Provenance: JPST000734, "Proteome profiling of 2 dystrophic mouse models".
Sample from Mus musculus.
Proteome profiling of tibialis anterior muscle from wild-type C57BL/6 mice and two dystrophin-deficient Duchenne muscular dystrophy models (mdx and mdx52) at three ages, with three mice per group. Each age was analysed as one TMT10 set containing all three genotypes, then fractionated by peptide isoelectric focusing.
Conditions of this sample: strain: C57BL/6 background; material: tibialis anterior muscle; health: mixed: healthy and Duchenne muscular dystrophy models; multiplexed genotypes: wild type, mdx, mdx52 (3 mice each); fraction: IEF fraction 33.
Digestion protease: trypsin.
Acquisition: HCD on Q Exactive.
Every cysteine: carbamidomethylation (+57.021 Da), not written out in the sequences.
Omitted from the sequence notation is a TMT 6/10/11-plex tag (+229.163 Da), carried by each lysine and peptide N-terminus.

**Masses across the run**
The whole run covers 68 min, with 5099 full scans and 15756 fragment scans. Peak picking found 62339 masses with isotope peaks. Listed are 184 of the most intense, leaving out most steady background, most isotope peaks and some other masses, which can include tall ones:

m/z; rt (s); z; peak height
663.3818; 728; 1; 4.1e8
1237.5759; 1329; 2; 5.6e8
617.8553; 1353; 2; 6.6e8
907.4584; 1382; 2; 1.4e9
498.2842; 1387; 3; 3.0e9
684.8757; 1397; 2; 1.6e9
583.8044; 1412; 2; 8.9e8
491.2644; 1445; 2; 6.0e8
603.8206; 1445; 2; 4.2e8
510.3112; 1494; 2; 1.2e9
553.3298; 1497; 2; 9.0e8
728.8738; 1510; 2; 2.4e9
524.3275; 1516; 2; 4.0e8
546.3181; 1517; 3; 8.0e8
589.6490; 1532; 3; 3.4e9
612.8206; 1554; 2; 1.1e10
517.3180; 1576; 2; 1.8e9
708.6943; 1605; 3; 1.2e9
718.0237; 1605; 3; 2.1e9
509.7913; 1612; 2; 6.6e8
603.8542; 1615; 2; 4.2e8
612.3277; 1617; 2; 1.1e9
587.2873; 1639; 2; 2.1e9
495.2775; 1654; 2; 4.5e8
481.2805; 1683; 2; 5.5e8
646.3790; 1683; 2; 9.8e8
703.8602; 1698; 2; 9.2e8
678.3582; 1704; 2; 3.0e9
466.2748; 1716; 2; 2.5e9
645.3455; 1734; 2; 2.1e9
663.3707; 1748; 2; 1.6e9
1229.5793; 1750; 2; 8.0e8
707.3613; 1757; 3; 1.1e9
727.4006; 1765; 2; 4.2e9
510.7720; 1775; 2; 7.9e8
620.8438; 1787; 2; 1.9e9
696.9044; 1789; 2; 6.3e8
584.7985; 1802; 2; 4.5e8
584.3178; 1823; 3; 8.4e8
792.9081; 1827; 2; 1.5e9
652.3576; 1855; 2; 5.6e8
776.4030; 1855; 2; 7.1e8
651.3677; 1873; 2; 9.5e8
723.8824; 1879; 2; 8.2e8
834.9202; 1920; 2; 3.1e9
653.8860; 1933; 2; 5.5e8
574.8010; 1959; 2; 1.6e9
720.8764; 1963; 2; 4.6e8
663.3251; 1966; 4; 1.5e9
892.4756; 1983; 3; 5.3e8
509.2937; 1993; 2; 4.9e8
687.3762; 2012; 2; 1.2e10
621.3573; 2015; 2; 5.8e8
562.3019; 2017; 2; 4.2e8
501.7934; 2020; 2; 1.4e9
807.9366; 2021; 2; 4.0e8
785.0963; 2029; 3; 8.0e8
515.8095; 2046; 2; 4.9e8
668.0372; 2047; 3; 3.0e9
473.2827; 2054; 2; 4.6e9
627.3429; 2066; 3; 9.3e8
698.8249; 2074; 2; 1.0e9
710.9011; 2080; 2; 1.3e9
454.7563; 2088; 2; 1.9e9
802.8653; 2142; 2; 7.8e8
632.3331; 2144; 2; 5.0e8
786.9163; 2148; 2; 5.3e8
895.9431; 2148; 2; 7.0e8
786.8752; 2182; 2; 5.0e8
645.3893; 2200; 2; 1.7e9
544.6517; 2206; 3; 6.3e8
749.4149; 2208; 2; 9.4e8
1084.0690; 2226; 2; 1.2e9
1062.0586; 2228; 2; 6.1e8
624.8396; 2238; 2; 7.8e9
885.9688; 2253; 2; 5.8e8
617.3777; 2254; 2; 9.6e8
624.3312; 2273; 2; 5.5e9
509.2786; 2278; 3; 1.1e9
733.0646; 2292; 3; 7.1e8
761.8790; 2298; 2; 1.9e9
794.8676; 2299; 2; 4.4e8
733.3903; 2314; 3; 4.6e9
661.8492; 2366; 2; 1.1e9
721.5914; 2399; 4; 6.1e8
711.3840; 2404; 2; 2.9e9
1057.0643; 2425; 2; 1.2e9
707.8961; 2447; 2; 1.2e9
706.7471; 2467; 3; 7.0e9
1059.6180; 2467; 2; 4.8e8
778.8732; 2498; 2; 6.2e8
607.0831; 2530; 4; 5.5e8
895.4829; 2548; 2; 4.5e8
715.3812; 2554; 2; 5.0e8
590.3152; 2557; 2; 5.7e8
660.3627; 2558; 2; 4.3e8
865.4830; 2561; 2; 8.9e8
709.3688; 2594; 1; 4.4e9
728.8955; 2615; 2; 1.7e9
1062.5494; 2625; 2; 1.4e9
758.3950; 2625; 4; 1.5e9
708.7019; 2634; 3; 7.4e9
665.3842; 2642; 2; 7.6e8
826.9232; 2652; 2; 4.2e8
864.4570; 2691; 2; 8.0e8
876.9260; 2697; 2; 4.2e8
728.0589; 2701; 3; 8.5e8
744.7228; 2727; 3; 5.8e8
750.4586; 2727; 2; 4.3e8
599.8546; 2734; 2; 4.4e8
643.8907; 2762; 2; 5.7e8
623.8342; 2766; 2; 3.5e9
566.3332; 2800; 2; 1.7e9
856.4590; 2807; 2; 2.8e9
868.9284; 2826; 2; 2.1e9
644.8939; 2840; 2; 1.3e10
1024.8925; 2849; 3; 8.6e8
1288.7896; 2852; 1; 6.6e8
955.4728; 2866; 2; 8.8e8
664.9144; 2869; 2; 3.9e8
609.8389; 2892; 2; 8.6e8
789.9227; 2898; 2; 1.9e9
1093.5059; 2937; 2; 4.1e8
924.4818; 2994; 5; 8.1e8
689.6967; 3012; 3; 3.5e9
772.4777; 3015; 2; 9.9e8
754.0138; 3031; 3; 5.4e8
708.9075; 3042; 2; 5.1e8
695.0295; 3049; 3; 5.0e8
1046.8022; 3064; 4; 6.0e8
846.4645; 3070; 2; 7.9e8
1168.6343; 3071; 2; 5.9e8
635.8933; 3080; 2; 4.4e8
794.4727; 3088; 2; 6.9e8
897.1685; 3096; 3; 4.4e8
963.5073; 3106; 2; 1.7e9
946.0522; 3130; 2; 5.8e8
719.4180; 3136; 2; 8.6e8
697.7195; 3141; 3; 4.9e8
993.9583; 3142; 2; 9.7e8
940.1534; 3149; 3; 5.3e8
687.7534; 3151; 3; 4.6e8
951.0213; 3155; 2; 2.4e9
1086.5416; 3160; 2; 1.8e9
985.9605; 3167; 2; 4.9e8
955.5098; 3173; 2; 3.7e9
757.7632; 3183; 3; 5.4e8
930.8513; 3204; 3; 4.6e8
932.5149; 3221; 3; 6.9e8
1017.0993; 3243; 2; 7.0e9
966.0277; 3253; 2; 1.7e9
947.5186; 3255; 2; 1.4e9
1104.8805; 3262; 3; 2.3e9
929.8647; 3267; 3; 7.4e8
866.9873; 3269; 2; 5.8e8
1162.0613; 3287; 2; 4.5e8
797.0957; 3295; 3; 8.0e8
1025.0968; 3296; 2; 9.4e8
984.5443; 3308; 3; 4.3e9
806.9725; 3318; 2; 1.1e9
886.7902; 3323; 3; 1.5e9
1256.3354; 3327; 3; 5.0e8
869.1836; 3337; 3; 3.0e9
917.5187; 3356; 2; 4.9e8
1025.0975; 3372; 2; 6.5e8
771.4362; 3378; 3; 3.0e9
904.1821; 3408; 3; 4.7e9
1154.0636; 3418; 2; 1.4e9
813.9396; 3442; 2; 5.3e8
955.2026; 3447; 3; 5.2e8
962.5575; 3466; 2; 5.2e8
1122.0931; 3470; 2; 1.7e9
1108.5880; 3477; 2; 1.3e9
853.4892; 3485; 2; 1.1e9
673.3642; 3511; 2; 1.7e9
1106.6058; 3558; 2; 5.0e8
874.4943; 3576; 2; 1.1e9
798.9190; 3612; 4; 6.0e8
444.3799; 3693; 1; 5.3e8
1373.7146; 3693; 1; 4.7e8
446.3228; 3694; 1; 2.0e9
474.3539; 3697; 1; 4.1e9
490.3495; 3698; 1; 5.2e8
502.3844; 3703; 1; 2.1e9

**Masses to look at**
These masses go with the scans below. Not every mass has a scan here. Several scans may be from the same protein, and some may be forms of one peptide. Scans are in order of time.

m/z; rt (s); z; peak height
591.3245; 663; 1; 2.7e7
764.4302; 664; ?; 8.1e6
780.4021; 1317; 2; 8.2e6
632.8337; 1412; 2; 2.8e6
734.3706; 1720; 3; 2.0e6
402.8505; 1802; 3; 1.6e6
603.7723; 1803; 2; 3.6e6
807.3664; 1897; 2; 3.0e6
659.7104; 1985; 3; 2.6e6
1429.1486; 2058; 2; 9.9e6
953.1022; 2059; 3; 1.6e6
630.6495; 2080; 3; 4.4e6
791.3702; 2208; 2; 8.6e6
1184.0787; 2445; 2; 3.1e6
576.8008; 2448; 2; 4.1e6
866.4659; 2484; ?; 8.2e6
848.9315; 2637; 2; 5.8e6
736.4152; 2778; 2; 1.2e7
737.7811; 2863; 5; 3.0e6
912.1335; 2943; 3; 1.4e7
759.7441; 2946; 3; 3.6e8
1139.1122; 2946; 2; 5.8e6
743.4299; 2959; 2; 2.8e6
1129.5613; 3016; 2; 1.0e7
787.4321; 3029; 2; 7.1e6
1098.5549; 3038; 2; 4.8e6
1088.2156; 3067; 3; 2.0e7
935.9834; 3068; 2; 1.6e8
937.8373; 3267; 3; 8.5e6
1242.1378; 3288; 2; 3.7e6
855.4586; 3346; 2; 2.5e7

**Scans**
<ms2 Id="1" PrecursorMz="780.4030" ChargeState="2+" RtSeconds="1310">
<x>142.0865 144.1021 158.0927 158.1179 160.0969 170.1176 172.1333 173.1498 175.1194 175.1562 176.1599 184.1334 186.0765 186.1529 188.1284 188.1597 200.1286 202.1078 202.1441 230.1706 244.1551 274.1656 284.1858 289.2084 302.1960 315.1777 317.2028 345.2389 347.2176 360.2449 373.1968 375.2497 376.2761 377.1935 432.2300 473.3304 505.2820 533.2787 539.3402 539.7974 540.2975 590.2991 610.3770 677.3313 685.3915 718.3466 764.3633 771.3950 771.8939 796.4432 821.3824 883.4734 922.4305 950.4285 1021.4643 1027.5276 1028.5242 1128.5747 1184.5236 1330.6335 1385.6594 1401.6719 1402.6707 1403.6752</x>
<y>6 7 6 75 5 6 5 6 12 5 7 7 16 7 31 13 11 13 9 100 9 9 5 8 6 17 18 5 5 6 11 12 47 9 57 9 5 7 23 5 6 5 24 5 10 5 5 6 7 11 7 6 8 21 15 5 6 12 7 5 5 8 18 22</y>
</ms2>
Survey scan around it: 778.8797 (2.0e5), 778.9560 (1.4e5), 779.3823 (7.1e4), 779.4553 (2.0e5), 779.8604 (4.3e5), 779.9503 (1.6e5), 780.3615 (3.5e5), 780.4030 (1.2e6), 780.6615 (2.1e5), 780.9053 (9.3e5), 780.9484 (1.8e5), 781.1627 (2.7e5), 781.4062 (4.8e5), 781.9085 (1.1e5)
Fragment matches:
230.1706	cleaved tag
289.2084	a(1)
317.2028	b(1)
376.2761	y(1)
432.2300	b(2)
505.2820	a(3)
533.2787	b(3)
539.3402	y(2)
590.2991	b(4)
610.3770	y(3)
677.3313	b(5)
764.3633	b(6)
771.3950	p-H2O^2+
771.8939	p-NH3^2+
796.4432	y(5)
821.3824	b(7)
883.4734	y(6)
922.4305	a(8)
950.4285	b(8)
1021.4643	b(9)
1027.5276	y(8)
1128.5747	y(9)
1184.5236	b(10)
Putative IDs:
* SDTGSSGEAYK	99%
Source protein: Presenilin-associated rhomboid-like protein, mitochondrial (Parl, Q5XJY4)

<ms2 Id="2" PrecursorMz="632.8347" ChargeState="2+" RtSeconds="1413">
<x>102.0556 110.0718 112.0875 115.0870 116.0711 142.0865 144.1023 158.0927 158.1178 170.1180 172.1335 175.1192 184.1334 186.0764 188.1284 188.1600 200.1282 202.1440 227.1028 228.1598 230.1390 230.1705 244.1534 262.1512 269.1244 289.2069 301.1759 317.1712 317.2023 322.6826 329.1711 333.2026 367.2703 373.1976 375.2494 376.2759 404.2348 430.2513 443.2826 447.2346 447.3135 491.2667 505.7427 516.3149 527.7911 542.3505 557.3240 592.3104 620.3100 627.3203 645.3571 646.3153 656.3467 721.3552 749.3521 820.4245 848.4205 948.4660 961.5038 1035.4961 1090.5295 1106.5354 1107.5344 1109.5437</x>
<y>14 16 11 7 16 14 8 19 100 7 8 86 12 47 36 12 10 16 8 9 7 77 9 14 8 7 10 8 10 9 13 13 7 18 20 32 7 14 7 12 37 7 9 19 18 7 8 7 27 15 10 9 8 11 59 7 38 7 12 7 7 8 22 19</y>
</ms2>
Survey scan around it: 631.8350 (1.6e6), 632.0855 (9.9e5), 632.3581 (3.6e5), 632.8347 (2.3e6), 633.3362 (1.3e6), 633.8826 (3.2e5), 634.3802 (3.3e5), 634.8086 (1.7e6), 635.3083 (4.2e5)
Fragment matches:
102.0556	imm. E
112.0875	imm. R-NH3
158.0927	y(1)-NH3
175.1192	y(1)
230.1705	cleaved tag
289.2069	a(1)
317.2023	b(1)
404.2348	b(2)
491.2667	b(3)
516.3149	y(4)
592.3104	a(4)
620.3100	b(4)
645.3571	y(5)
721.3552	a(5)
749.3521	b(5)
820.4245	a(6)
848.4205	b(6)
948.4660	y(8)
961.5038	b(7)
Putative IDs:
* SSSEEVLER	99%
Source protein: Sodium/hydrogen exchanger 7 (Slc9a7, Q8BLV3)

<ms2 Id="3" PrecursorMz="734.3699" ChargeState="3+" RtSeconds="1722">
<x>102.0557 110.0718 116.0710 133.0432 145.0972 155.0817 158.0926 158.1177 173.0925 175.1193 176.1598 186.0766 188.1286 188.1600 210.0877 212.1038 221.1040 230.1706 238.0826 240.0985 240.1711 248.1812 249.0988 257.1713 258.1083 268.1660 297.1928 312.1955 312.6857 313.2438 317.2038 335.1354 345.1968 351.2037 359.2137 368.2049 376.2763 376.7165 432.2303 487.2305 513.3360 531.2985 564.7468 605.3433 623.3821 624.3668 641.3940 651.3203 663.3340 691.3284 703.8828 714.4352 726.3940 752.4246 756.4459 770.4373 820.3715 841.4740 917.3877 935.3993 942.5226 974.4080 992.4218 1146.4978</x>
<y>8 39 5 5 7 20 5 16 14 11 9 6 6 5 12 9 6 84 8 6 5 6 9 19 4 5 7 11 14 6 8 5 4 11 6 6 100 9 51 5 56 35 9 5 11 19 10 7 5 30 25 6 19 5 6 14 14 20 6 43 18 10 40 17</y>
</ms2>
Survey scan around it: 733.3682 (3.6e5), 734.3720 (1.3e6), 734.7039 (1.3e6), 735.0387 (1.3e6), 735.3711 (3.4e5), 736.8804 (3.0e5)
Fragment matches:
102.0557	imm. E
110.0718	imm. H
133.0432	imm. C(cam)
145.0972	internal-TA-CO
155.0817	internal-GP
173.0925	internal-TA
212.1038	internal-GPG
230.1706	cleaved tag
240.0985	internal-EQ-H2O
257.1713	y(2)^2+
258.1083	internal-EQ
268.1660	internal-PGL
312.6857	y(3)-NH3^2+
317.2038	b(1)
376.2763	y(1)
376.7165	y(4)-H2O^2+
432.2303	b(2)
513.3360	y(2)
531.2985	b(3)
605.3433	y(9)^2+
623.3821	y(3)-H2O
624.3668	y(3)-NH3
641.3940	y(3)
663.3340	a(4)
691.3284	b(4)
752.4246	y(4)-H2O
770.4373	y(4)
820.3715	b(5)
841.4740	y(5)
917.3877	b(6)-H2O
935.3993	b(6)
942.5226	y(6)
974.4080	b(7)-H2O
992.4218	b(7)
1146.4978	b(9)
Putative IDs:
* SDVCEDGPGLTAEQHK	99%
Source protein: tRNA N(3)-cytidine methyltransferase METTL2 (Mettl2, Q8BMK1)

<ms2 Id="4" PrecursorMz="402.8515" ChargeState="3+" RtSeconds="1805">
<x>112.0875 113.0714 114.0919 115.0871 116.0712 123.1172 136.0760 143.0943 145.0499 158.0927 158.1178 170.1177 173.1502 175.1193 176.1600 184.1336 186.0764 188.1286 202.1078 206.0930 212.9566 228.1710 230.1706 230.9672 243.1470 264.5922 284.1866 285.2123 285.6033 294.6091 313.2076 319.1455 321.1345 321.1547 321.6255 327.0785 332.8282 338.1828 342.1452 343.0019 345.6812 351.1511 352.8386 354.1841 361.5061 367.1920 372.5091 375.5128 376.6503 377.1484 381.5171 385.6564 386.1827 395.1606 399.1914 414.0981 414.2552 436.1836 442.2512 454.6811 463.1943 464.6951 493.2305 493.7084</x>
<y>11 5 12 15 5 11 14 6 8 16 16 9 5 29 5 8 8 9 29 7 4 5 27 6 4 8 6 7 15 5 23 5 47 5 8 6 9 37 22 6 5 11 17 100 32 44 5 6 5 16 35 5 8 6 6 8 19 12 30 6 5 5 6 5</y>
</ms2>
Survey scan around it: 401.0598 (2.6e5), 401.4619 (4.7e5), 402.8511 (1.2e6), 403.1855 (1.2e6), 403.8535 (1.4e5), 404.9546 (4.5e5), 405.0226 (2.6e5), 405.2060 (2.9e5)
Fragment matches:
112.0875	imm. R-NH3
136.0760	imm. Y
158.0927	y(1)-NH3
175.1193	y(1)
230.1706	cleaved tag
285.6033	y(4)-H2O^2+
294.6091	y(4)^2+
321.1547	y(2)-NH3
338.1828	y(2)
342.1452	y(5)-H2O^2+
351.1511	y(5)^2+
381.5171	p-CH4SO^3+
442.2512	b(2)-CH4SO
Putative IDs:
* M[+15.9949]ELPDYR, carrying a calcium ion in place of two protons (+37.947 Da) at an undetermined site	90%
Source protein: NADH dehydrogenase [ubiquinone] 1 beta subcomplex subunit 3 (Ndufb3, Q9CQZ6)

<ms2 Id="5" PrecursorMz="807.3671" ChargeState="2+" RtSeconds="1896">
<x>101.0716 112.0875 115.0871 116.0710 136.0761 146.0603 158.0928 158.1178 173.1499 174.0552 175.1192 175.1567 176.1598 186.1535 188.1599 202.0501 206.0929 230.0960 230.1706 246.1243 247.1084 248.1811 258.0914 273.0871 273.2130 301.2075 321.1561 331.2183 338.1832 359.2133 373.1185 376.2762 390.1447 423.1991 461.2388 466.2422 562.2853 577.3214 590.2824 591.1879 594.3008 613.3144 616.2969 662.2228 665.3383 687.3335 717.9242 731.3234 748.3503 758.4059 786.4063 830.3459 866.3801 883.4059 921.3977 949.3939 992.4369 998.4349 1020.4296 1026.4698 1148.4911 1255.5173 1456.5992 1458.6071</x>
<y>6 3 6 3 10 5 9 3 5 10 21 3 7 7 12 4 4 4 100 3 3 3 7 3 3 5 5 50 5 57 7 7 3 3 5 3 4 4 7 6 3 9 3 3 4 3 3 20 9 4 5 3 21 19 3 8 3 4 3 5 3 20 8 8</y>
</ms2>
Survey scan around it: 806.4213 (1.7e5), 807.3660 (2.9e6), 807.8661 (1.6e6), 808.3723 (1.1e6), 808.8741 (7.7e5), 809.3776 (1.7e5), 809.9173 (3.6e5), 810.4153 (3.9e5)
Fragment matches:
101.0716	imm. Q
112.0875	imm. R-NH3
136.0761	imm. Y
158.0928	y(1)-NH3
175.1192	y(1)
230.0960	internal-PC-CO
230.1706	cleaved tag
258.0914	internal-PC
321.1561	y(2)-NH3
331.2183	a(1)
338.1832	y(2)
359.2133	b(1)
373.1185	internal-PCD
466.2422	y(3)
591.1879	internal-PCDW[+31.9898]
594.3008	y(4)
616.2969	b(3)
662.2228	internal-PCDW[+31.9898]A
665.3383	y(5)
731.3234	b(4)
866.3801	y(6)-NH3
883.4059	y(6)
921.3977	a(5)
949.3939	b(5)
992.4369	a(6)
998.4349	y(7)
1020.4296	b(6)
1148.4911	b(7)
1255.5173	y(9)
Putative IDs:
* EPCDW[+31.9898]AQQYR	90%
Source protein: Transmembrane protein 143 (Tmem143, Q8VD26)

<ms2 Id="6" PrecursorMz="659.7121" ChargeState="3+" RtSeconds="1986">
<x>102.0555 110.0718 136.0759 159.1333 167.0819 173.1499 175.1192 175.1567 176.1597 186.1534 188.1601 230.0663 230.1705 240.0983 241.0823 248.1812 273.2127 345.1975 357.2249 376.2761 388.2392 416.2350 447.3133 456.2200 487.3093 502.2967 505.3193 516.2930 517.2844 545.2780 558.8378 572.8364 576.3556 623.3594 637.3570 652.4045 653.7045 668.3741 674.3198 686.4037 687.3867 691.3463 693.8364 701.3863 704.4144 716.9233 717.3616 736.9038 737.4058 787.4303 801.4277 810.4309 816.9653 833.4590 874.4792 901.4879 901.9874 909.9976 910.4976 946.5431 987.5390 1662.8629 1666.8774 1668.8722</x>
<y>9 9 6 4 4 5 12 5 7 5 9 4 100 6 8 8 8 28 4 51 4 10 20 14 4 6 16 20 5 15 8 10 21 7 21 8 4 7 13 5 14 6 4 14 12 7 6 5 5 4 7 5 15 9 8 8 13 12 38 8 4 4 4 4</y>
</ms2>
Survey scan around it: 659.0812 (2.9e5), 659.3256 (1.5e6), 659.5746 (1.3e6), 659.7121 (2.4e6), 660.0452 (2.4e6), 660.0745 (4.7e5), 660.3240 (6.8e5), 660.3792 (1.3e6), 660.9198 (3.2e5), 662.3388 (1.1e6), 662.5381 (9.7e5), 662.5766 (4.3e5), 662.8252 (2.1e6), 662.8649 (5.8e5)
Fragment matches:
102.0555	imm. E
230.1705	cleaved tag
345.1975	b(1)
376.2761	y(1)
388.2392	a(2)
416.2350	b(2)
487.3093	y(2)-H2O
505.3193	y(2)
516.2930	b(5)^2+
517.2844	a(3)
545.2780	b(3)
572.8364	b(6)^2+
576.3556	y(3)
637.3570	b(7)^2+
652.4045	y(7)^2+
653.7045	p-H2O^3+
674.3198	b(4)
686.4037	y(4)-H2O
687.3867	y(4)-NH3
701.3863	b(8)^2+
704.4144	y(4)
716.9233	y(8)^2+
736.9038	b(9)^2+
737.4058	b(9)^2+ iso1
801.4277	b(10)^2+
816.9653	y(10)^2+
833.4590	y(5)
946.5431	y(6)
Putative IDs:
* DAQ[+0.9840]EKLEQAEK	99%
Source protein: Tropomyosin beta chain (Tpm2, P58774)

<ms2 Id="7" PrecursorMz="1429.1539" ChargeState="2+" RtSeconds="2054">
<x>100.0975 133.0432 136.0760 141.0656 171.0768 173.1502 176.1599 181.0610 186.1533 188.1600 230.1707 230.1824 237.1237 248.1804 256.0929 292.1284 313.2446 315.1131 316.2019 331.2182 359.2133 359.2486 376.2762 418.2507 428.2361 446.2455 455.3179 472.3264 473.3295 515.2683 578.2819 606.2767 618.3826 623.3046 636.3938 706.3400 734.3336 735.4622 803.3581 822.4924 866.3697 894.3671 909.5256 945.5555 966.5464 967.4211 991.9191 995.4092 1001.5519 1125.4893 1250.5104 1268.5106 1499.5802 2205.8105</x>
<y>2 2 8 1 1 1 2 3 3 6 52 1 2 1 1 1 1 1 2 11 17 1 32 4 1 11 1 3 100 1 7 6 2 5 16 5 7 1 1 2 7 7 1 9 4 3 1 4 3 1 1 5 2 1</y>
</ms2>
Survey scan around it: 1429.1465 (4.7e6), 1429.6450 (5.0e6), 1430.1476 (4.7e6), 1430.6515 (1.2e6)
Fragment matches:
133.0432	imm. C(cam)
136.0760	imm. Y
230.1707	cleaved tag
292.1284	internal-YQ
331.2182	a(1)
359.2133	b(1)
359.2486	y(1)-NH3
376.2762	y(1)
418.2507	a(2)
428.2361	b(2)-H2O
446.2455	b(2)
455.3179	y(2)-H2O
473.3295	y(2)
578.2819	a(3)
606.2767	b(3)
618.3826	y(3)-H2O
636.3938	y(3)
706.3400	a(4)
734.3336	b(4)
735.4622	y(4)
822.4924	y(5)
866.3697	a(5)
894.3671	b(5)
909.5256	y(6)
966.5464	y(7)
967.4211	a(6)
995.4092	b(6)
1250.5104	b(9)-H2O
1268.5106	b(9)
1499.5802	b(11)
Putative IDs:
* ESCQCTGTDCATYQGSSVYPK	99%
Source protein: Tetraspanin-8 (Tspan8, Q8R3G9)

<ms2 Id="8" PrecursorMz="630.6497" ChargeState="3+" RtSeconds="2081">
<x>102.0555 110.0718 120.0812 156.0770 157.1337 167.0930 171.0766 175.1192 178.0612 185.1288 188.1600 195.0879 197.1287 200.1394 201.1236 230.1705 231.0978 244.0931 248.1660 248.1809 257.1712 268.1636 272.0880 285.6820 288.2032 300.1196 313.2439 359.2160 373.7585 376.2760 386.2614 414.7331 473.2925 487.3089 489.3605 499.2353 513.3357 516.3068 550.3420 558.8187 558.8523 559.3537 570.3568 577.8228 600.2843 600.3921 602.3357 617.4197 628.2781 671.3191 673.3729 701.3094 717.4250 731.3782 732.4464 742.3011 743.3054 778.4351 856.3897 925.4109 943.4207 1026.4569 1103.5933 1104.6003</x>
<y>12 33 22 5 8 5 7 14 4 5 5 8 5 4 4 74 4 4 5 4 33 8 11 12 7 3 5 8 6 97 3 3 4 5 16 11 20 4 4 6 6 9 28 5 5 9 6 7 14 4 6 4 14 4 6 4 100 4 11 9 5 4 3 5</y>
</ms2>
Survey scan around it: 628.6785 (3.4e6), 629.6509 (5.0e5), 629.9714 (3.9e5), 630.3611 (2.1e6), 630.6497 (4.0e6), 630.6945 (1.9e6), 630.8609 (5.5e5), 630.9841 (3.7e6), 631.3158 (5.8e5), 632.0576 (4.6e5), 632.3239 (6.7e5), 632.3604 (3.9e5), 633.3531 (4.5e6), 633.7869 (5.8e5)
Fragment matches:
102.0555	imm. E
110.0718	imm. H
120.0812	imm. F
167.0930	internal-GH-CO
195.0879	internal-GH
201.1236	internal-IS
230.1705	cleaved tag
231.0978	internal-TE
257.1712	y(2)^2+
285.6820	y(3)^2+
359.2160	y(4)^2+
376.2760	y(1)
414.7331	y(5)-H2O^2+
499.2353	b(3)
513.3357	y(2)
570.3568	y(3)
600.2843	a(4)
628.2781	b(4)
717.4250	y(4)
743.3054	b(5)
856.3897	b(6)
925.4109	b(7)-H2O
943.4207	b(7)
1026.4569	b(8)-H2O
Putative IDs:
* GDD[-18.0106]EDISTEFGHK	45%
* GD[-18.0106]DEDISTEFGHK	45%
Source protein: Histidine rich calcium binding protein (Hrc, G5E8J6)

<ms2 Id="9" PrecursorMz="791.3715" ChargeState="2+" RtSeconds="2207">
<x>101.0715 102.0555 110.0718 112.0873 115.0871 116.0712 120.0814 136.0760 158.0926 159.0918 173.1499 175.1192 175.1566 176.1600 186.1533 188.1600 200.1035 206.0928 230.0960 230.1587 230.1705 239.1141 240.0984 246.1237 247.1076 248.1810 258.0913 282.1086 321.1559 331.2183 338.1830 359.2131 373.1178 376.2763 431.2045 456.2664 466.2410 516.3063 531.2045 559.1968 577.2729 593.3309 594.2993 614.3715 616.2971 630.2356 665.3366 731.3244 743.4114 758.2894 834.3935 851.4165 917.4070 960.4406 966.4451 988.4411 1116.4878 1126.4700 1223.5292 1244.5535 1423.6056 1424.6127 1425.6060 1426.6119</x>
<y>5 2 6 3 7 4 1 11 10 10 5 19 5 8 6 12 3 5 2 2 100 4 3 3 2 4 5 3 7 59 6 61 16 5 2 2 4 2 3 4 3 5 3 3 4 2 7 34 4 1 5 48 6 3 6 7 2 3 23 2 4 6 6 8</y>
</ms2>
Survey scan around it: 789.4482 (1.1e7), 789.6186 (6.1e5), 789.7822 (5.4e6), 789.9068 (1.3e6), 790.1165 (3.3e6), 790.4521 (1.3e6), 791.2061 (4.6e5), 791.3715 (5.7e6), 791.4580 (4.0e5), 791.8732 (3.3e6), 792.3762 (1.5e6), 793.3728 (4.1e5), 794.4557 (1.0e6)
Relative to scan 5, this peptide measures about 31.99 Da lighter. Recurring here: that scan's b(1), b(3), b(4), y(1), y(2), y(3), y(4) and y(5). Shifted by that mass: scan 5's b(5) to 917.4070, b(6) to 988.4411, y(6) to 851.4165, y(7) to 966.4451, y(9) to 1223.5292.
Fragment matches:
101.0715	imm. Q
102.0555	imm. E
112.0873	imm. R-NH3
136.0760	imm. Y
158.0926	y(1)-NH3
159.0918	imm. W
175.1192	y(1)
200.1035	internal-AQ
230.0960	internal-PC-CO
230.1705	cleaved tag
258.0913	internal-PC
321.1559	y(2)-NH3
331.2183	a(1)
338.1830	y(2)
359.2131	b(1)
373.1178	internal-PCD
456.2664	b(2)
466.2410	y(3)
559.1968	internal-PCDW
577.2729	y(4)-NH3
594.2993	y(4)
616.2971	b(3)
630.2356	internal-PCDWA
665.3366	y(5)
731.3244	b(4)
758.2894	internal-PCDWAQ
834.3935	y(6)-NH3
851.4165	y(6)
917.4070	b(5)
960.4406	a(6)
966.4451	y(7)
988.4411	b(6)
1126.4700	y(8)
1223.5292	y(9)
1244.5535	b(8)
Putative IDs:
* EPCDWAQQYR	99%
Source protein: Transmembrane protein 143 (Tmem143, Q8VD26)

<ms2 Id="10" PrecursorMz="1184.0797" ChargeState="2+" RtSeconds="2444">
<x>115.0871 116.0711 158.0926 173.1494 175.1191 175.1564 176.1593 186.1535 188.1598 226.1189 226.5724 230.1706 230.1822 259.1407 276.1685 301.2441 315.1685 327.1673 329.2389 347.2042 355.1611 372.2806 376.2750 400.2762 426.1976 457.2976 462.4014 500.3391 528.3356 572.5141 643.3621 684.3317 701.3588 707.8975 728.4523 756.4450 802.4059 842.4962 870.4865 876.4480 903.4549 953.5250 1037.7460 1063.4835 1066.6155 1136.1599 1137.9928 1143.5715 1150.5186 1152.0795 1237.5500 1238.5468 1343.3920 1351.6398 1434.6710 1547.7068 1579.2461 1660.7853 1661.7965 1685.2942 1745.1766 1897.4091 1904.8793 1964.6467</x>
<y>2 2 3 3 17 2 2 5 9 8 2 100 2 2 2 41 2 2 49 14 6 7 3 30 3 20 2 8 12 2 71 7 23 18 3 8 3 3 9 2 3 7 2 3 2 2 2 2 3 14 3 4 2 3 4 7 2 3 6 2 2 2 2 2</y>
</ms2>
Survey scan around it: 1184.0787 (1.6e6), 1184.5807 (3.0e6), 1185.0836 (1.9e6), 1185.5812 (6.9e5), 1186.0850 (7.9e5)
Fragment matches:
158.0926	y(1)-NH3
175.1191	y(1)
226.1189	internal-PQ
230.1706	cleaved tag
259.1407	y(2)-NH3
276.1685	y(2)
301.2441	a(1)
327.1673	internal-TPQ
329.2389	b(1)
347.2042	y(3)
355.1611	internal-PQE
372.2806	a(2)
400.2762	b(2)
426.1976	internal-PQEA
457.2976	b(3)
500.3391	a(4)
528.3356	b(4)
643.3621	b(5)
684.3317	y(6)-NH3
701.3588	y(6)
728.4523	a(6)
756.4450	b(6)
802.4059	y(7)
842.4962	a(7)
870.4865	b(7)
903.4549	y(8)
953.5250	b(8)-CH4SO
1063.4835	y(9)
1066.6155	b(9)-CH4SO
1150.5186	y(10)
1152.0795	p-CH4SO^2+
1237.5500	y(11)
1238.5468	y(11) iso1
1547.7068	y(14)-CH4SO
Putative IDs:
* VAGADINM[+15.9949]LSSCTTPQEATR	99%
Source protein: Trifunctional enzyme subunit alpha, mitochondrial (Hadha, Q8BMS1)

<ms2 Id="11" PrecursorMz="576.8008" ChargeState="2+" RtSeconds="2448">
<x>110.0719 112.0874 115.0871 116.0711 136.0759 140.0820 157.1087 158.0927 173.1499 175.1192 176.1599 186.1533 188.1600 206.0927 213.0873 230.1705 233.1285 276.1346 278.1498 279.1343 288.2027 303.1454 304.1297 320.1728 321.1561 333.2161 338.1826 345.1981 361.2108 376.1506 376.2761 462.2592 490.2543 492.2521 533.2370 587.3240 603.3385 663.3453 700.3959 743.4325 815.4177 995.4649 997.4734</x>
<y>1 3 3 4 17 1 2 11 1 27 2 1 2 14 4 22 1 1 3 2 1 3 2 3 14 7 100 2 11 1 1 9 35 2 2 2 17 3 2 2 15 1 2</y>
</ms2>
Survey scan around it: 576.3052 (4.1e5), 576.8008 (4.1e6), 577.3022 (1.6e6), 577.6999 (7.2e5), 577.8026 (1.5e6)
Fragment matches:
112.0874	imm. R-NH3
136.0759	imm. Y
157.1087	y(1)-H2O
158.0927	y(1)-NH3
175.1192	y(1)
213.0873	internal-PD
230.1705	cleaved tag
320.1728	y(2)-H2O
321.1561	y(2)-NH3
333.2161	a(1)
338.1826	y(2)
361.2108	b(1)
376.1506	internal-PDY
462.2592	a(2)
490.2543	b(2)
533.2370	y(4)-NH3
603.3385	b(3)
663.3453	y(5)
700.3959	b(4)
815.4177	b(5)
Putative IDs:
* MELPDYR	99%
Source protein: NADH dehydrogenase [ubiquinone] 1 beta subcomplex subunit 3 (Ndufb3, Q9CQZ6)

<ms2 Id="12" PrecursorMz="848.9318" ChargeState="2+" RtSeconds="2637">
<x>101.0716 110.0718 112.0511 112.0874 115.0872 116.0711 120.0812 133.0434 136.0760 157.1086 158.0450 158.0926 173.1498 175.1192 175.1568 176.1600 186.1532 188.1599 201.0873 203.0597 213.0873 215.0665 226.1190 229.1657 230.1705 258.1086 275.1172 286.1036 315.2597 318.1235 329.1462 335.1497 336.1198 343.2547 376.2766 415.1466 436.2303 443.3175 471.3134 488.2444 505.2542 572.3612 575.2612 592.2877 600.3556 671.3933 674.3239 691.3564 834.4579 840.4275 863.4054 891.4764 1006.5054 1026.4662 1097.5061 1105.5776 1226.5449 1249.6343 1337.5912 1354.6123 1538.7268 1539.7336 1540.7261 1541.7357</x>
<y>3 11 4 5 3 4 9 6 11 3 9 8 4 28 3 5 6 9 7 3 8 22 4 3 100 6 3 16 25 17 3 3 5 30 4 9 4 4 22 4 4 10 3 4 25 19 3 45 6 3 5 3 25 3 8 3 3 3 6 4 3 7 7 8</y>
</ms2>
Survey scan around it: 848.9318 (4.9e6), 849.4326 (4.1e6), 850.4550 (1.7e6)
Fragment matches:
101.0716	imm. Q
112.0874	imm. R-NH3
133.0434	imm. C(cam)
136.0760	imm. Y
157.1086	y(1)-H2O
158.0926	y(1)-NH3
175.1192	y(1)
201.0873	internal-EA
230.1705	cleaved tag
258.1086	internal-QE
315.2597	a(1)
318.1235	y(2)-NH3
329.1462	internal-QEA
335.1497	y(2)
336.1198	internal-YGD
343.2547	b(1)
443.3175	a(2)
471.3134	b(2)
505.2542	y(4)
572.3612	a(3)
575.2612	y(5)-NH3
592.2877	y(5)
600.3556	b(3)
671.3933	b(4)
674.3239	y(6)-NH3
691.3564	y(6)
834.4579	b(5)
863.4054	y(8)
891.4764	b(6)
1006.5054	b(7)
1026.4662	y(9)
1097.5061	y(10)
1105.5776	b(8)
1226.5449	y(11)
1249.6343	b(10)
1337.5912	y(12)-NH3
1354.6123	y(12)
Putative IDs:
* IQEAYGDVSGLCR	99%
Source protein: Calcium-transporting ATPase (Atp2b3, Q0VF55)

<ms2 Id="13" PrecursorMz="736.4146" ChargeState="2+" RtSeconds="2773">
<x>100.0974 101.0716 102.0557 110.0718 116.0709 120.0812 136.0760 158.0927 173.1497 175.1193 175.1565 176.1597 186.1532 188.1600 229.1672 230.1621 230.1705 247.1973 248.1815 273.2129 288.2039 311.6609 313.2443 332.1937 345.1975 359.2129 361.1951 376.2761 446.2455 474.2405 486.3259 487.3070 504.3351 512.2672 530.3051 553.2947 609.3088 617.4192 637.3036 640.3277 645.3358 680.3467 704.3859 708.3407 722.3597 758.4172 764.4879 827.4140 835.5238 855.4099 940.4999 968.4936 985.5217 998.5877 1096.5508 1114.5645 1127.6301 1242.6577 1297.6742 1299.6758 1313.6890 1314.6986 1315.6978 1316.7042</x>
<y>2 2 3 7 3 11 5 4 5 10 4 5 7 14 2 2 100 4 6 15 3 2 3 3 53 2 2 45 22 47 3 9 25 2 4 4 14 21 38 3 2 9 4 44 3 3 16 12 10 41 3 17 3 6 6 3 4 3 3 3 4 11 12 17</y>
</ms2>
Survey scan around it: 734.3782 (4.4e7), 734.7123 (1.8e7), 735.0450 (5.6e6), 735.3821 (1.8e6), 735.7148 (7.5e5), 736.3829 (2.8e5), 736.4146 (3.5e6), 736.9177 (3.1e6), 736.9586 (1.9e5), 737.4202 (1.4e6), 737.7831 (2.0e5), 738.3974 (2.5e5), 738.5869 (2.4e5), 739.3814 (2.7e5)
Fragment matches:
101.0716	imm. Q
102.0557	imm. E
120.0812	imm. F
136.0760	imm. Y
230.1705	cleaved tag
345.1975	b(1)
376.2761	y(1)
446.2455	a(2)
474.2405	b(2)
486.3259	y(2)-H2O
487.3070	y(2)-NH3
504.3351	y(2)
609.3088	a(3)
617.4192	y(3)
637.3036	b(3)
680.3467	a(4)
708.3407	b(4)
764.4879	y(4)
827.4140	a(5)
835.5238	y(5)
855.4099	b(5)
940.4999	a(6)
968.4936	b(6)
998.5877	y(6)
1096.5508	b(7)
1127.6301	y(7)
Putative IDs:
* DEYAFLQK	99%
Source protein: Dynamin-1-like protein (Dnm1l, Q8K1M6)

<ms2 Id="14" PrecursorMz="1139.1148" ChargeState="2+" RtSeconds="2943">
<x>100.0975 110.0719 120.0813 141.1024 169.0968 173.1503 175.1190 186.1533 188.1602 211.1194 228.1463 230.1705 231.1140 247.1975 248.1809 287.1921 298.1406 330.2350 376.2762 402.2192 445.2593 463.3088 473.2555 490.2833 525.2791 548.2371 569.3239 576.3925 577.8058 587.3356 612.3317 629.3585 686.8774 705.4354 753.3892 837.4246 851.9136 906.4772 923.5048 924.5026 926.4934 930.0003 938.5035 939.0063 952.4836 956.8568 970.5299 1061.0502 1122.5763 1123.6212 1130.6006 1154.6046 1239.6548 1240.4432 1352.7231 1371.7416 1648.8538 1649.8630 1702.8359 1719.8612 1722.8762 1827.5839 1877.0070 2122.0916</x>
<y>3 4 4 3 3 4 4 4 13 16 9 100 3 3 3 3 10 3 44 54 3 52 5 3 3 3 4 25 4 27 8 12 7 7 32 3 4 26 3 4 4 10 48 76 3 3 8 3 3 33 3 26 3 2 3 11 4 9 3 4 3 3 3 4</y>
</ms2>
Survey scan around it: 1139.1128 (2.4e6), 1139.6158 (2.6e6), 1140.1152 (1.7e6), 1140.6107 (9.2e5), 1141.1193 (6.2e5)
Fragment matches:
141.1024	internal-PA-CO
169.0968	internal-PA
228.1463	internal-AR
230.1705	cleaved tag
287.1921	b(1)
298.1406	internal-PAE
376.2762	y(1)
402.2192	b(2)
445.2593	a(3)
463.3088	y(2)
473.2555	b(3)
548.2371	internal-SLW[+31.9898]E
576.3925	y(3)
577.8058	b(9)^2+
612.3317	b(4)-NH3
629.3585	b(4)
705.4354	y(4)
906.4772	y(5)-NH3
923.5048	y(5)
926.4934	b(7)
930.0003	y(14)-NH3^2+
938.5035	y(14)^2+
939.0063	y(14)^2+ iso1
1123.6212	y(7)
1130.6006	p-NH3^2+
1154.6046	b(9)
1648.8538	y(12)
Putative IDs:
* GDARPAEIDSLW[+31.9898]EISK	90%
Source protein: NADH dehydrogenase [ubiquinone] flavoprotein 1, mitochondrial (Ndufv1, Q91YT0)

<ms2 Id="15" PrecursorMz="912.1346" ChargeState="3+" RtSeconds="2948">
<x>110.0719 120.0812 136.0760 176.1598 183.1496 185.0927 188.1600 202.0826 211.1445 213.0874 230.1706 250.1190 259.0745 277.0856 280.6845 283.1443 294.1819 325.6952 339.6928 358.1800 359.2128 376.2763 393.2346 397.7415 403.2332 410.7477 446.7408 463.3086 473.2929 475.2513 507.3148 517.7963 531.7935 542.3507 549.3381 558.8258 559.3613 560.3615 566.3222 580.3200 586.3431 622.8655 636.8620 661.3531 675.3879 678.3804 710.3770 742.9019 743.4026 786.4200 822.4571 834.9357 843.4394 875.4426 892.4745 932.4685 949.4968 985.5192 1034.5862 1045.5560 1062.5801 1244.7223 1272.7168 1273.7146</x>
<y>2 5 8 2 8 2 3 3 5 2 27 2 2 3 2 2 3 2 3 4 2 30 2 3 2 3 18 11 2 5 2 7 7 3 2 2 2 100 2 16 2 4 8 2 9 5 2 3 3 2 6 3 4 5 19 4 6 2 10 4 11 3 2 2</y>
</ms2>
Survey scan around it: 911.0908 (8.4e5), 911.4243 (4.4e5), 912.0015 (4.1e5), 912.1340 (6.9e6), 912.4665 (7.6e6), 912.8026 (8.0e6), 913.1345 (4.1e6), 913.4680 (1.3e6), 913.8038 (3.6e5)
Fragment matches:
120.0812	imm. F
136.0760	imm. Y
183.1496	internal-LP-CO
185.0927	internal-PS
202.0826	internal-SN
211.1445	internal-LP
213.0874	internal-DP
230.1706	cleaved tag
259.0745	internal-M[+15.9949]E-H2O
277.0856	internal-M[+15.9949]E
280.6845	y(3)^2+
339.6928	b(3)^2+
358.1800	internal-PIM[+15.9949]
376.2763	y(1)
393.2346	b(1)
446.7408	b(5)^2+
463.3086	y(2)
475.2513	b(6)^2+
531.7935	b(7)^2+
542.3507	y(3)-H2O
549.3381	b(2)
560.3615	y(3)
580.3200	b(8)^2+
636.8620	b(9)^2+
661.3531	b(3)-NH3
675.3879	y(4)
678.3804	b(3)
710.3770	b(10)^2+
822.4571	y(5)
875.4426	b(13)^2+
892.4745	b(5)
932.4685	b(6)-NH3
949.4968	b(6)
985.5192	y(6)
1034.5862	a(7)
1045.5560	b(7)-NH3
1062.5801	b(7)
1244.7223	a(9)
1272.7168	b(9)
1273.7146	b(9) iso1
Putative IDs:
* YREVN[+0.9840]GLPIM[+15.9949]ESNYFDPSK	98%
Source protein: NADH dehydrogenase [ubiquinone] 1 beta subcomplex subunit 11, mitochondrial (Ndufb11, O09111)

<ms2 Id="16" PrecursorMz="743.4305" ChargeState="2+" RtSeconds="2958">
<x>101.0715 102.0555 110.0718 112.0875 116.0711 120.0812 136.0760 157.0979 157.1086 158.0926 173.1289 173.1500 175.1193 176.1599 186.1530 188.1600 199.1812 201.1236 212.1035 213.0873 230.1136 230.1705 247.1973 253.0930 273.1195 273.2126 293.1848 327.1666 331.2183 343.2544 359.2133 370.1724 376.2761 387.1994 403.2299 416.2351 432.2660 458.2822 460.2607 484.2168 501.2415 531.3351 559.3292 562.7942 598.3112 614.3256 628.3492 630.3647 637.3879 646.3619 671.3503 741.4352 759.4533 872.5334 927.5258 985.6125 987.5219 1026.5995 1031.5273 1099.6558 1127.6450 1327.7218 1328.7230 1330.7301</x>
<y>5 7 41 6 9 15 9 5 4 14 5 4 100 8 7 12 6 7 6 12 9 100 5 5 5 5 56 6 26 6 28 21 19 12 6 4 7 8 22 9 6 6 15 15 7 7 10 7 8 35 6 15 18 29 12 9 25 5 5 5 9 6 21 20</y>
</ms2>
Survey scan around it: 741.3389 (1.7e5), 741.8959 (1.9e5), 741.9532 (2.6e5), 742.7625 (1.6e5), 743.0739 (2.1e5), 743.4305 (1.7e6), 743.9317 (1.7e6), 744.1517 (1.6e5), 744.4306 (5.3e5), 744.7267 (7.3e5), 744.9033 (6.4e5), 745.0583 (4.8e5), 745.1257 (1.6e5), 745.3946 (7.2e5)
Fragment matches:
102.0555	imm. E
112.0875	imm. R-NH3
157.1086	y(1)-H2O
158.0926	y(1)-NH3
173.1289	internal-TV-CO
175.1193	y(1)
201.1236	internal-TV
212.1035	internal-NP
213.0873	internal-PD
230.1705	cleaved tag
273.1195	y(2)-NH3
331.2183	a(1)
359.2133	b(1)
370.1724	y(3)-NH3
387.1994	y(3)
432.2660	a(2)
460.2607	b(2)
484.2168	y(4)-NH3
501.2415	y(4)
531.3351	a(3)
559.3292	b(3)
614.3256	y(5)
628.3492	b(4)-H2O
646.3619	b(4)
741.4352	b(5)-H2O
759.4533	b(5)
872.5334	b(6)
927.5258	y(8)
985.6125	b(7)
1026.5995	y(9)
1099.6558	b(8)
1127.6450	y(10)
Putative IDs:
* ETVSILLNPDR	99%
Source protein: Short transient receptor potential channel 4-associated protein (Trpc4ap, Q9JLV2)

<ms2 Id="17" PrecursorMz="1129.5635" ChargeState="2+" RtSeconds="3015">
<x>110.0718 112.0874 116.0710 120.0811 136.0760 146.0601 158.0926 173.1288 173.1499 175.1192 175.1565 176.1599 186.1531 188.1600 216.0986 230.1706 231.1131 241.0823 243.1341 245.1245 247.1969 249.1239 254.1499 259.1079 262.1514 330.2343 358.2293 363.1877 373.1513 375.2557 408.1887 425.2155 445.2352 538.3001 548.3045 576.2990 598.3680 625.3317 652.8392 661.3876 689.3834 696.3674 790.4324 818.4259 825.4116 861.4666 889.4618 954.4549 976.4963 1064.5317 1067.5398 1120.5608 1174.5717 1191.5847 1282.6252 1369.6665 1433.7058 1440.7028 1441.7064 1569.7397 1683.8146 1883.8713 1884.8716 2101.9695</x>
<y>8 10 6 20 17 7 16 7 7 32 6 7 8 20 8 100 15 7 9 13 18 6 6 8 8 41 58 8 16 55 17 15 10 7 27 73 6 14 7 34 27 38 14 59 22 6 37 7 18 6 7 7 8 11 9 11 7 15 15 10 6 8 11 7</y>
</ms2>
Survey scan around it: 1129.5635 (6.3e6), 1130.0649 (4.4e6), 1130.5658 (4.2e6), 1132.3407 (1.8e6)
Fragment matches:
112.0874	imm. R-NH3
136.0760	imm. Y
158.0926	y(1)-NH3
175.1192	y(1)
216.0986	internal-SQ
230.1706	cleaved tag
243.1341	internal-LE
245.1245	y(2)-NH3
262.1514	y(2)
330.2343	a(1)
358.2293	b(1)
408.1887	y(3)-NH3
425.2155	y(3)
538.3001	y(4)
548.3045	a(2)
576.2990	b(2)
625.3317	y(5)
661.3876	a(3)
689.3834	b(3)
696.3674	y(6)
790.4324	a(4)
818.4259	b(4)
825.4116	y(7)
861.4666	a(5)
889.4618	b(5)
954.4549	y(8)
976.4963	b(6)
1067.5398	y(9)
1120.5608	p-H2O^2+
1191.5847	b(8)
1282.6252	y(11)
1369.6665	y(12)
1433.7058	b(10)
1440.7028	y(13)
1441.7064	y(13) iso1
1569.7397	y(14)
1883.8713	y(16)-NH3
1884.8716	y(16)-NH3 iso1
Putative IDs:
* QW[+31.9898]LEASSQLEEASIYSR	90%
Source protein: Phosphatidylserine lipase ABHD16A (Abhd16a, Q9Z1Q2)

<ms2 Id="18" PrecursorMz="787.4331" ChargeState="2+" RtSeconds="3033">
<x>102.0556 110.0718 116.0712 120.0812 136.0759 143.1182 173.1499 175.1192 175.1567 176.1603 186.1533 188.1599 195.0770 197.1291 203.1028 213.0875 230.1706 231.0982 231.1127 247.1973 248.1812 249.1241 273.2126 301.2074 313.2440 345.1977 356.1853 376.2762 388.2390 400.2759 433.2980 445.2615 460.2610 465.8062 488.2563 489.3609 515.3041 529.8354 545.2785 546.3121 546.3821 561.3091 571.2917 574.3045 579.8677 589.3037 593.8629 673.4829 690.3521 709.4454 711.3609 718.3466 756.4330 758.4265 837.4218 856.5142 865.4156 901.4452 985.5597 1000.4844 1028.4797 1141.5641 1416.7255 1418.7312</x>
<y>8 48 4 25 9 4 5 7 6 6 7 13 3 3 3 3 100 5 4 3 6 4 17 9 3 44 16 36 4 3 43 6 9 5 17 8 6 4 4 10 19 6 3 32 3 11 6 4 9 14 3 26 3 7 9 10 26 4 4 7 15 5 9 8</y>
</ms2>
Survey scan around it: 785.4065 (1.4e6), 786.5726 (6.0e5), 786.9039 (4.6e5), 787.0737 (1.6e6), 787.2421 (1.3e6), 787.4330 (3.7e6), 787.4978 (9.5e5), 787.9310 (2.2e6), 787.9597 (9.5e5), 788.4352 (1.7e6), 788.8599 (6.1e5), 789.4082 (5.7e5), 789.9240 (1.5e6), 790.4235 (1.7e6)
Fragment matches:
102.0556	imm. E
120.0812	imm. F
136.0759	imm. Y
203.1028	internal-TE-CO
213.0875	internal-TE-H2O
230.1706	cleaved tag
231.0982	internal-TE
345.1977	b(1)
376.2762	y(1)
433.2980	y(2)
460.2610	a(2)
488.2563	b(2)
546.3821	y(3)
561.3091	a(3)
571.2917	b(3)-H2O
589.3037	b(3)
690.3521	a(4)
709.4454	y(4)
718.3466	b(4)
837.4218	a(5)
856.5142	y(5)
865.4156	b(5)
985.5597	y(6)
1000.4844	a(6)
1028.4797	b(6)
1141.5641	b(7)
Putative IDs:
* DE[+14.0157]TEFYLGK	90%
Source protein: Large ribosomal subunit protein eL33 (Rpl35a, O55142)

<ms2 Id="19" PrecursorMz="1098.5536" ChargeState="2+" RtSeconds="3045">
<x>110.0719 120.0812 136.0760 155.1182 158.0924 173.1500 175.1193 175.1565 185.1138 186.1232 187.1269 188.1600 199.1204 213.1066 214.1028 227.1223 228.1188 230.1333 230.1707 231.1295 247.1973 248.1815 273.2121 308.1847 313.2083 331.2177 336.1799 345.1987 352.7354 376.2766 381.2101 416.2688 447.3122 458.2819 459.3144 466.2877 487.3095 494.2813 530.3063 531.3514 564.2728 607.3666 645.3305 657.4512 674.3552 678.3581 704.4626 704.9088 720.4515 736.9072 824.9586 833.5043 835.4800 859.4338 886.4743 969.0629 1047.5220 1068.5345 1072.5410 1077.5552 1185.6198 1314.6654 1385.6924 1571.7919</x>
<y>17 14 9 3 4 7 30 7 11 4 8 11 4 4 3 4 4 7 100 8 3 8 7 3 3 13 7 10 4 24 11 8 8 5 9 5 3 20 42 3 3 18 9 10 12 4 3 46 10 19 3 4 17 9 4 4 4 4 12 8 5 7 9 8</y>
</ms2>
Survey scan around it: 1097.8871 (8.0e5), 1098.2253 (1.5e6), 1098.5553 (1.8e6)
Fragment matches: none
Putative IDs: not identified

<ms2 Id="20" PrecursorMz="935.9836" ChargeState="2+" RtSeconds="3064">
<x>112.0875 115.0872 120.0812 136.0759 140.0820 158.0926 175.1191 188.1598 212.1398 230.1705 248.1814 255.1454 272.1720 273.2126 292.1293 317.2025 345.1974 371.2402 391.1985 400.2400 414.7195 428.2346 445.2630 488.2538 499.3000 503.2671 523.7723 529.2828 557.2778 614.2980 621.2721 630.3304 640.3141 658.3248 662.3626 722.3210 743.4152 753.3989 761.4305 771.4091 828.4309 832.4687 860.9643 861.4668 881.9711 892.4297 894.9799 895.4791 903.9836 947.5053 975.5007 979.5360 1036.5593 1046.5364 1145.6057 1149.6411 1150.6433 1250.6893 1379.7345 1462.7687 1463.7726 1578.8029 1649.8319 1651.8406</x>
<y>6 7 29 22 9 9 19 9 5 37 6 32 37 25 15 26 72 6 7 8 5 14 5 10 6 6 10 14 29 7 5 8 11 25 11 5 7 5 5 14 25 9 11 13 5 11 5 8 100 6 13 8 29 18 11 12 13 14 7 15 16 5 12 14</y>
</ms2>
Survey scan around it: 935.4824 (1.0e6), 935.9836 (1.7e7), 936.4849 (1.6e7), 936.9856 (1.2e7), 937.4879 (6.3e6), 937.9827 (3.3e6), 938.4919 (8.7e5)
Fragment matches:
112.0875	imm. R-NH3
120.0812	imm. F
136.0759	imm. Y
158.0926	y(1)-NH3
175.1191	y(1)
230.1705	cleaved tag
255.1454	y(2)-NH3
272.1720	y(2)
317.2025	a(1)
345.1974	b(1)
371.2402	y(3)
391.1985	internal-VYQ
428.2346	b(2)-CH4SO
488.2538	internal-YQVP
499.3000	y(4)
557.2778	b(3)-CH4SO
621.2721	b(3)
658.3248	b(4)-CH4SO
662.3626	y(5)
722.3210	b(4)
761.4305	y(6)
771.4091	b(5)-CH4SO
828.4309	b(6)-CH4SO
832.4687	y(7)
892.4297	b(6)
903.9836	p-CH4SO^2+
975.5007	b(7)-CH4SO
979.5360	y(8)
1036.5593	y(9)
1046.5364	b(8)-CH4SO
1145.6057	b(9)-CH4SO
1149.6411	y(10)
1150.6433	y(10) iso1
1250.6893	y(11)
1379.7345	y(12)
1462.7687	y(13)-CH4SO
1463.7726	y(13)-CH4SO iso1
Putative IDs:
* DM[+15.9949]ETIGFAVYQVPR	99%
Source protein: Calpain-1 catalytic subunit (Capn1, O35350)

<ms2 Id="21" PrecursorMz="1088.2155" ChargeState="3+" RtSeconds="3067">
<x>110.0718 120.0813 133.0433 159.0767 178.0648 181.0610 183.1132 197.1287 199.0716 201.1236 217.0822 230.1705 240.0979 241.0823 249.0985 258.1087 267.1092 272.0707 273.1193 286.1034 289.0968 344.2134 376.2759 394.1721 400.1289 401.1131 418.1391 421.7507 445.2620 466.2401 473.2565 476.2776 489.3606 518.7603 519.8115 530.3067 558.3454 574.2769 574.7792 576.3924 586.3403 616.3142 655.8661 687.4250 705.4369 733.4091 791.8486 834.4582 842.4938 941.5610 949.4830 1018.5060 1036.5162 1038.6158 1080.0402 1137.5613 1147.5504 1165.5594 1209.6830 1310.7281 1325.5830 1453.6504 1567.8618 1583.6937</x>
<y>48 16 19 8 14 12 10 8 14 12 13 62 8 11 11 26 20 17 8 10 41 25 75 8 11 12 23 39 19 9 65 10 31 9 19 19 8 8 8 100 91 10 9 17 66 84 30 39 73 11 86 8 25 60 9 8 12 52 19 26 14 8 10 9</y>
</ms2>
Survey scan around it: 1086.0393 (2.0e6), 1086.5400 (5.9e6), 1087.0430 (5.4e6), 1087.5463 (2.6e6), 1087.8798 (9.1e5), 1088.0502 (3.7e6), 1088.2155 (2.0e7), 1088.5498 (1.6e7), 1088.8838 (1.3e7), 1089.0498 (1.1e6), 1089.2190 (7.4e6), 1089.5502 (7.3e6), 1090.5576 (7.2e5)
Fragment matches:
110.0718	imm. H
120.0813	imm. F
133.0433	imm. C(cam)
159.0767	internal-SA
183.1132	internal-IS-H2O
197.1287	internal-PV
199.0716	internal-TD-H2O
201.1236	internal-IS
217.0822	internal-TD
230.1705	cleaved tag
240.0979	internal-QE-H2O
249.0985	internal-HE-H2O
258.1087	internal-QE
267.1092	internal-HE
273.1193	internal-TGN
289.0968	internal-CQ
344.2134	b(1)
376.2759	y(1)
400.1289	internal-ECQ-H2O
418.1391	internal-ECQ
421.7507	y(5)^2+
445.2620	a(2)
473.2565	b(2)
489.3606	y(2)
519.8115	y(7)^2+
558.3454	a(3)
576.3924	y(3)
586.3403	b(3)
655.8661	y(10)^2+
687.4250	y(4)-H2O
705.4369	y(4)
733.4091	b(4)
834.4582	b(5)
842.4938	y(5)
941.5610	y(6)
949.4830	b(6)
1018.5060	b(7)-H2O
1036.5162	b(7)
1038.6158	y(7)
1137.5613	a(8)
1147.5504	b(8)-H2O
1165.5594	b(8)
1209.6830	y(9)
1310.7281	y(10)
1325.5830	b(9)
1453.6504	b(10)
1567.8618	y(13)
Putative IDs:
* NELFTDSECQEISAVTGNPVHESLK	99%
Source protein: Malonyl-CoA decarboxylase, mitochondrial (Mlycd, Q99J39)

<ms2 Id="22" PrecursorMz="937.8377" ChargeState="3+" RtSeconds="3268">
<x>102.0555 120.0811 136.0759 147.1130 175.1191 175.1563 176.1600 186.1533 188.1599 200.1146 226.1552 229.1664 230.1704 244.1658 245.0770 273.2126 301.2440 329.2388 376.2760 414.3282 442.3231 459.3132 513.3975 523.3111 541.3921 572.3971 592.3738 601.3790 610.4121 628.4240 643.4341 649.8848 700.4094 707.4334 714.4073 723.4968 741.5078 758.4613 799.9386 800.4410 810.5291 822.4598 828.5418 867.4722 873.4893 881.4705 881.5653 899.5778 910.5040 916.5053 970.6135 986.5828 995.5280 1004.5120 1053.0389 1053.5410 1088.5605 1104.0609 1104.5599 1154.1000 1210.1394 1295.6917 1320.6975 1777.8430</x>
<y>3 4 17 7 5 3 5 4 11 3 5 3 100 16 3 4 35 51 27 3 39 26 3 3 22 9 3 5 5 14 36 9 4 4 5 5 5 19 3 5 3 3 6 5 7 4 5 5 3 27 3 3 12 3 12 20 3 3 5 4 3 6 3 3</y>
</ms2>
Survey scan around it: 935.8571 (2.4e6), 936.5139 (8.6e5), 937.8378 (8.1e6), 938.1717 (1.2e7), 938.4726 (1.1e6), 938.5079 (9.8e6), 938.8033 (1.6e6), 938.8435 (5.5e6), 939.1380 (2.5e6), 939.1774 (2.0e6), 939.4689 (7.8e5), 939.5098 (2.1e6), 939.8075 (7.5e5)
Fragment matches:
102.0555	imm. E
136.0759	imm. Y
230.1704	cleaved tag
245.0770	internal-DE
301.2440	a(1)
329.2388	b(1)
376.2760	y(1)
414.3282	a(2)
442.3231	b(2)
459.3132	y(2)-CH4SO
513.3975	a(3)
523.3111	y(2)
541.3921	b(3)
572.3971	y(3)-CH4SO
592.3738	b(10)^2+
610.4121	b(4)-H2O
628.4240	b(4)
643.4341	y(4)-CH4SO
649.8848	b(11)^2+
707.4334	y(4)
714.4073	b(12)^2+
723.4968	b(5)-H2O
741.5078	b(5)
758.4613	y(5)-CH4SO
799.9386	b(14)^2+
800.4410	b(14)^2+ iso1
810.5291	b(6)-H2O
822.4598	y(5)
828.5418	b(6)
873.4893	y(6)-CH4SO
881.4705	b(15)^2+
881.5653	b(7)-H2O
899.5778	b(7)
916.5053	p-CH4SO^3+
970.6135	b(8)
995.5280	b(17)^2+
1053.0389	b(18)^2+
1053.5410	b(18)^2+ iso1
1088.5605	b(19)^2+
1320.6975	y(10)-CH4SO
Putative IDs:
* VLVSLSAAGRDEGNYLDDALM[+15.9949]K	99%
Source protein: Annexin A4 (Anxa4, P97429)

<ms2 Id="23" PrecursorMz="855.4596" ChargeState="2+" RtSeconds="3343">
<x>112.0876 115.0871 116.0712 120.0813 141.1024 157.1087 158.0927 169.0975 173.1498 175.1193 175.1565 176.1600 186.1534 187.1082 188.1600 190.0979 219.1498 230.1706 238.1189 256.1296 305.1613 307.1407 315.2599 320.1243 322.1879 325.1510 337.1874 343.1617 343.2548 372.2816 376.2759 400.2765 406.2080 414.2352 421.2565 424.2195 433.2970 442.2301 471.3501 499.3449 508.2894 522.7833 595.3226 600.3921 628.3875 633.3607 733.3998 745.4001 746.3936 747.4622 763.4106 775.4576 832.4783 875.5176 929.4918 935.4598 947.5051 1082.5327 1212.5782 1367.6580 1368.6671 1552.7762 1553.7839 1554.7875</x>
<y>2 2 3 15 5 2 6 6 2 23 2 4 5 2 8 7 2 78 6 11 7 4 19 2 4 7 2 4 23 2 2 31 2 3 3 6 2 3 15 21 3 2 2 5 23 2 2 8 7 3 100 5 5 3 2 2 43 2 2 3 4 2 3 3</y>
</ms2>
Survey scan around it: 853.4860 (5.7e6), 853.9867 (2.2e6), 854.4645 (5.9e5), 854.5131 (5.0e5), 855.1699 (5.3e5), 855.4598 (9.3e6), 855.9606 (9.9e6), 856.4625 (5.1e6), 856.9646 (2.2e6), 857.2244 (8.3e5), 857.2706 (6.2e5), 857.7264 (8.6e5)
Fragment matches:
112.0876	imm. R-NH3
120.0813	imm. F
141.1024	internal-PA-CO
157.1087	y(1)-H2O
158.0927	y(1)-NH3
169.0975	internal-PA
175.1193	y(1)
187.1082	internal-SV
230.1706	cleaved tag
238.1189	internal-PAS-H2O
256.1296	internal-PAS
305.1613	y(2)-NH3
315.2599	a(1)
320.1243	internal-FGD
322.1879	y(2)
343.1617	internal-PASS
343.2548	b(1)
372.2816	a(2)
400.2765	b(2)
421.2565	y(3)
442.2301	internal-PASSV
471.3501	a(3)
499.3449	b(3)
508.2894	y(4)
595.3226	y(5)
600.3921	a(4)
628.3875	b(4)
745.4001	y(7)-H2O
747.4622	a(5)
763.4106	y(7)
775.4576	b(5)
832.4783	b(6)
929.4918	b(7)-H2O
935.4598	y(9)
947.5051	b(7)
1082.5327	y(10)
1367.6580	y(13)
1368.6671	y(13) iso1
Putative IDs:
* LGVEFGDPASSVFR	99%
Source protein: 2',5'-phosphodiesterase 12 (Pde12, Q3TIU4)

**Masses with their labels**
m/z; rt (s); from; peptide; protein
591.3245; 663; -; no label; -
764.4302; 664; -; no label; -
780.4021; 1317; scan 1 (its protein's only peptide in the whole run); SDTGSSGEAYK; Parl (rests on one peptide)
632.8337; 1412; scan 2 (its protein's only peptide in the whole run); SSSEEVLER; Slc9a7 (rests on one peptide)
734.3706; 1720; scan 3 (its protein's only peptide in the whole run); SDVCEDGPGLTAEQHK; Mettl2 (rests on one peptide)
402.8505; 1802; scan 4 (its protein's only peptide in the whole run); M[+15.9949]ELPDYR plus a calcium ion in place of two protons (+37.947 Da), site not determined; Ndufb3 (rests on one peptide)
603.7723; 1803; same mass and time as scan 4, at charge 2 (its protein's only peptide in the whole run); M[+15.9949]ELPDYR + a calcium ion in place of two protons (+37.947 Da) (site open); Ndufb3 (rests on one peptide)
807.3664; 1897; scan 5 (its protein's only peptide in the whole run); EPCDW[+31.9898]AQQYR; Tmem143 (rests on one peptide)
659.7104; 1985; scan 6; DAQ[+0.9840]EKLEQAEK; Tpm2
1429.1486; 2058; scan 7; ESCQCTGTDCATYQGSSVYPK; Tspan8
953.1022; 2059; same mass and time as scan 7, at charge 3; ESCQCTGTDCATYQGSSVYPK; Tspan8
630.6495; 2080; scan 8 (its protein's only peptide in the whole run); GDD[-18.0106]EDISTEFGHK (site uncertain); Hrc (rests on one peptide)
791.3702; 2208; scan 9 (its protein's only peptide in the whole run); EPCDWAQQYR; Tmem143 (rests on one peptide)
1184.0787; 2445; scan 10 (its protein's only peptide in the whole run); VAGADINM[+15.9949]LSSCTTPQEATR; Hadha (rests on one peptide)
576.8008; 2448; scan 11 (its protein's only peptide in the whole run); MELPDYR; Ndufb3 (rests on one peptide)
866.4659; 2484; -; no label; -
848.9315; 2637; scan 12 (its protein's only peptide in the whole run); IQEAYGDVSGLCR; Atp2b3 (rests on one peptide)
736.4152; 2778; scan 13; DEYAFLQK; Dnm1l
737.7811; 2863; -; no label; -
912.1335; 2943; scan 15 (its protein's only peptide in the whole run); YREVN[+0.9840]GLPIM[+15.9949]ESNYFDPSK; Ndufb11 (rests on one peptide)
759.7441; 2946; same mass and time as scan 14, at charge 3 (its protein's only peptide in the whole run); GDARPAEIDSLW[+31.9898]EISK; Ndufv1 (rests on one peptide)
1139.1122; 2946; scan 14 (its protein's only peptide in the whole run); GDARPAEIDSLW[+31.9898]EISK; Ndufv1 (rests on one peptide)
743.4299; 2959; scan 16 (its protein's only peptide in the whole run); ETVSILLNPDR; Trpc4ap (rests on one peptide)
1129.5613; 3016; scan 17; QW[+31.9898]LEASSQLEEASIYSR; Abhd16a
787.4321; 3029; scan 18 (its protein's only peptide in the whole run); DE[+14.0157]TEFYLGK; Rpl35a (rests on one peptide)
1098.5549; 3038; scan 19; no label; -
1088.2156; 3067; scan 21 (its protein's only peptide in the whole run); NELFTDSECQEISAVTGNPVHESLK; Mlycd (rests on one peptide)
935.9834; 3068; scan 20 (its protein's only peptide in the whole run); DM[+15.9949]ETIGFAVYQVPR; Capn1 (rests on one peptide)
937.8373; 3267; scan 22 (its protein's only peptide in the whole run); VLVSLSAAGRDEGNYLDDALM[+15.9949]K; Anxa4 (rests on one peptide)
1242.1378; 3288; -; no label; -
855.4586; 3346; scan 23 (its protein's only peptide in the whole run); LGVEFGDPASSVFR; Pde12 (rests on one peptide)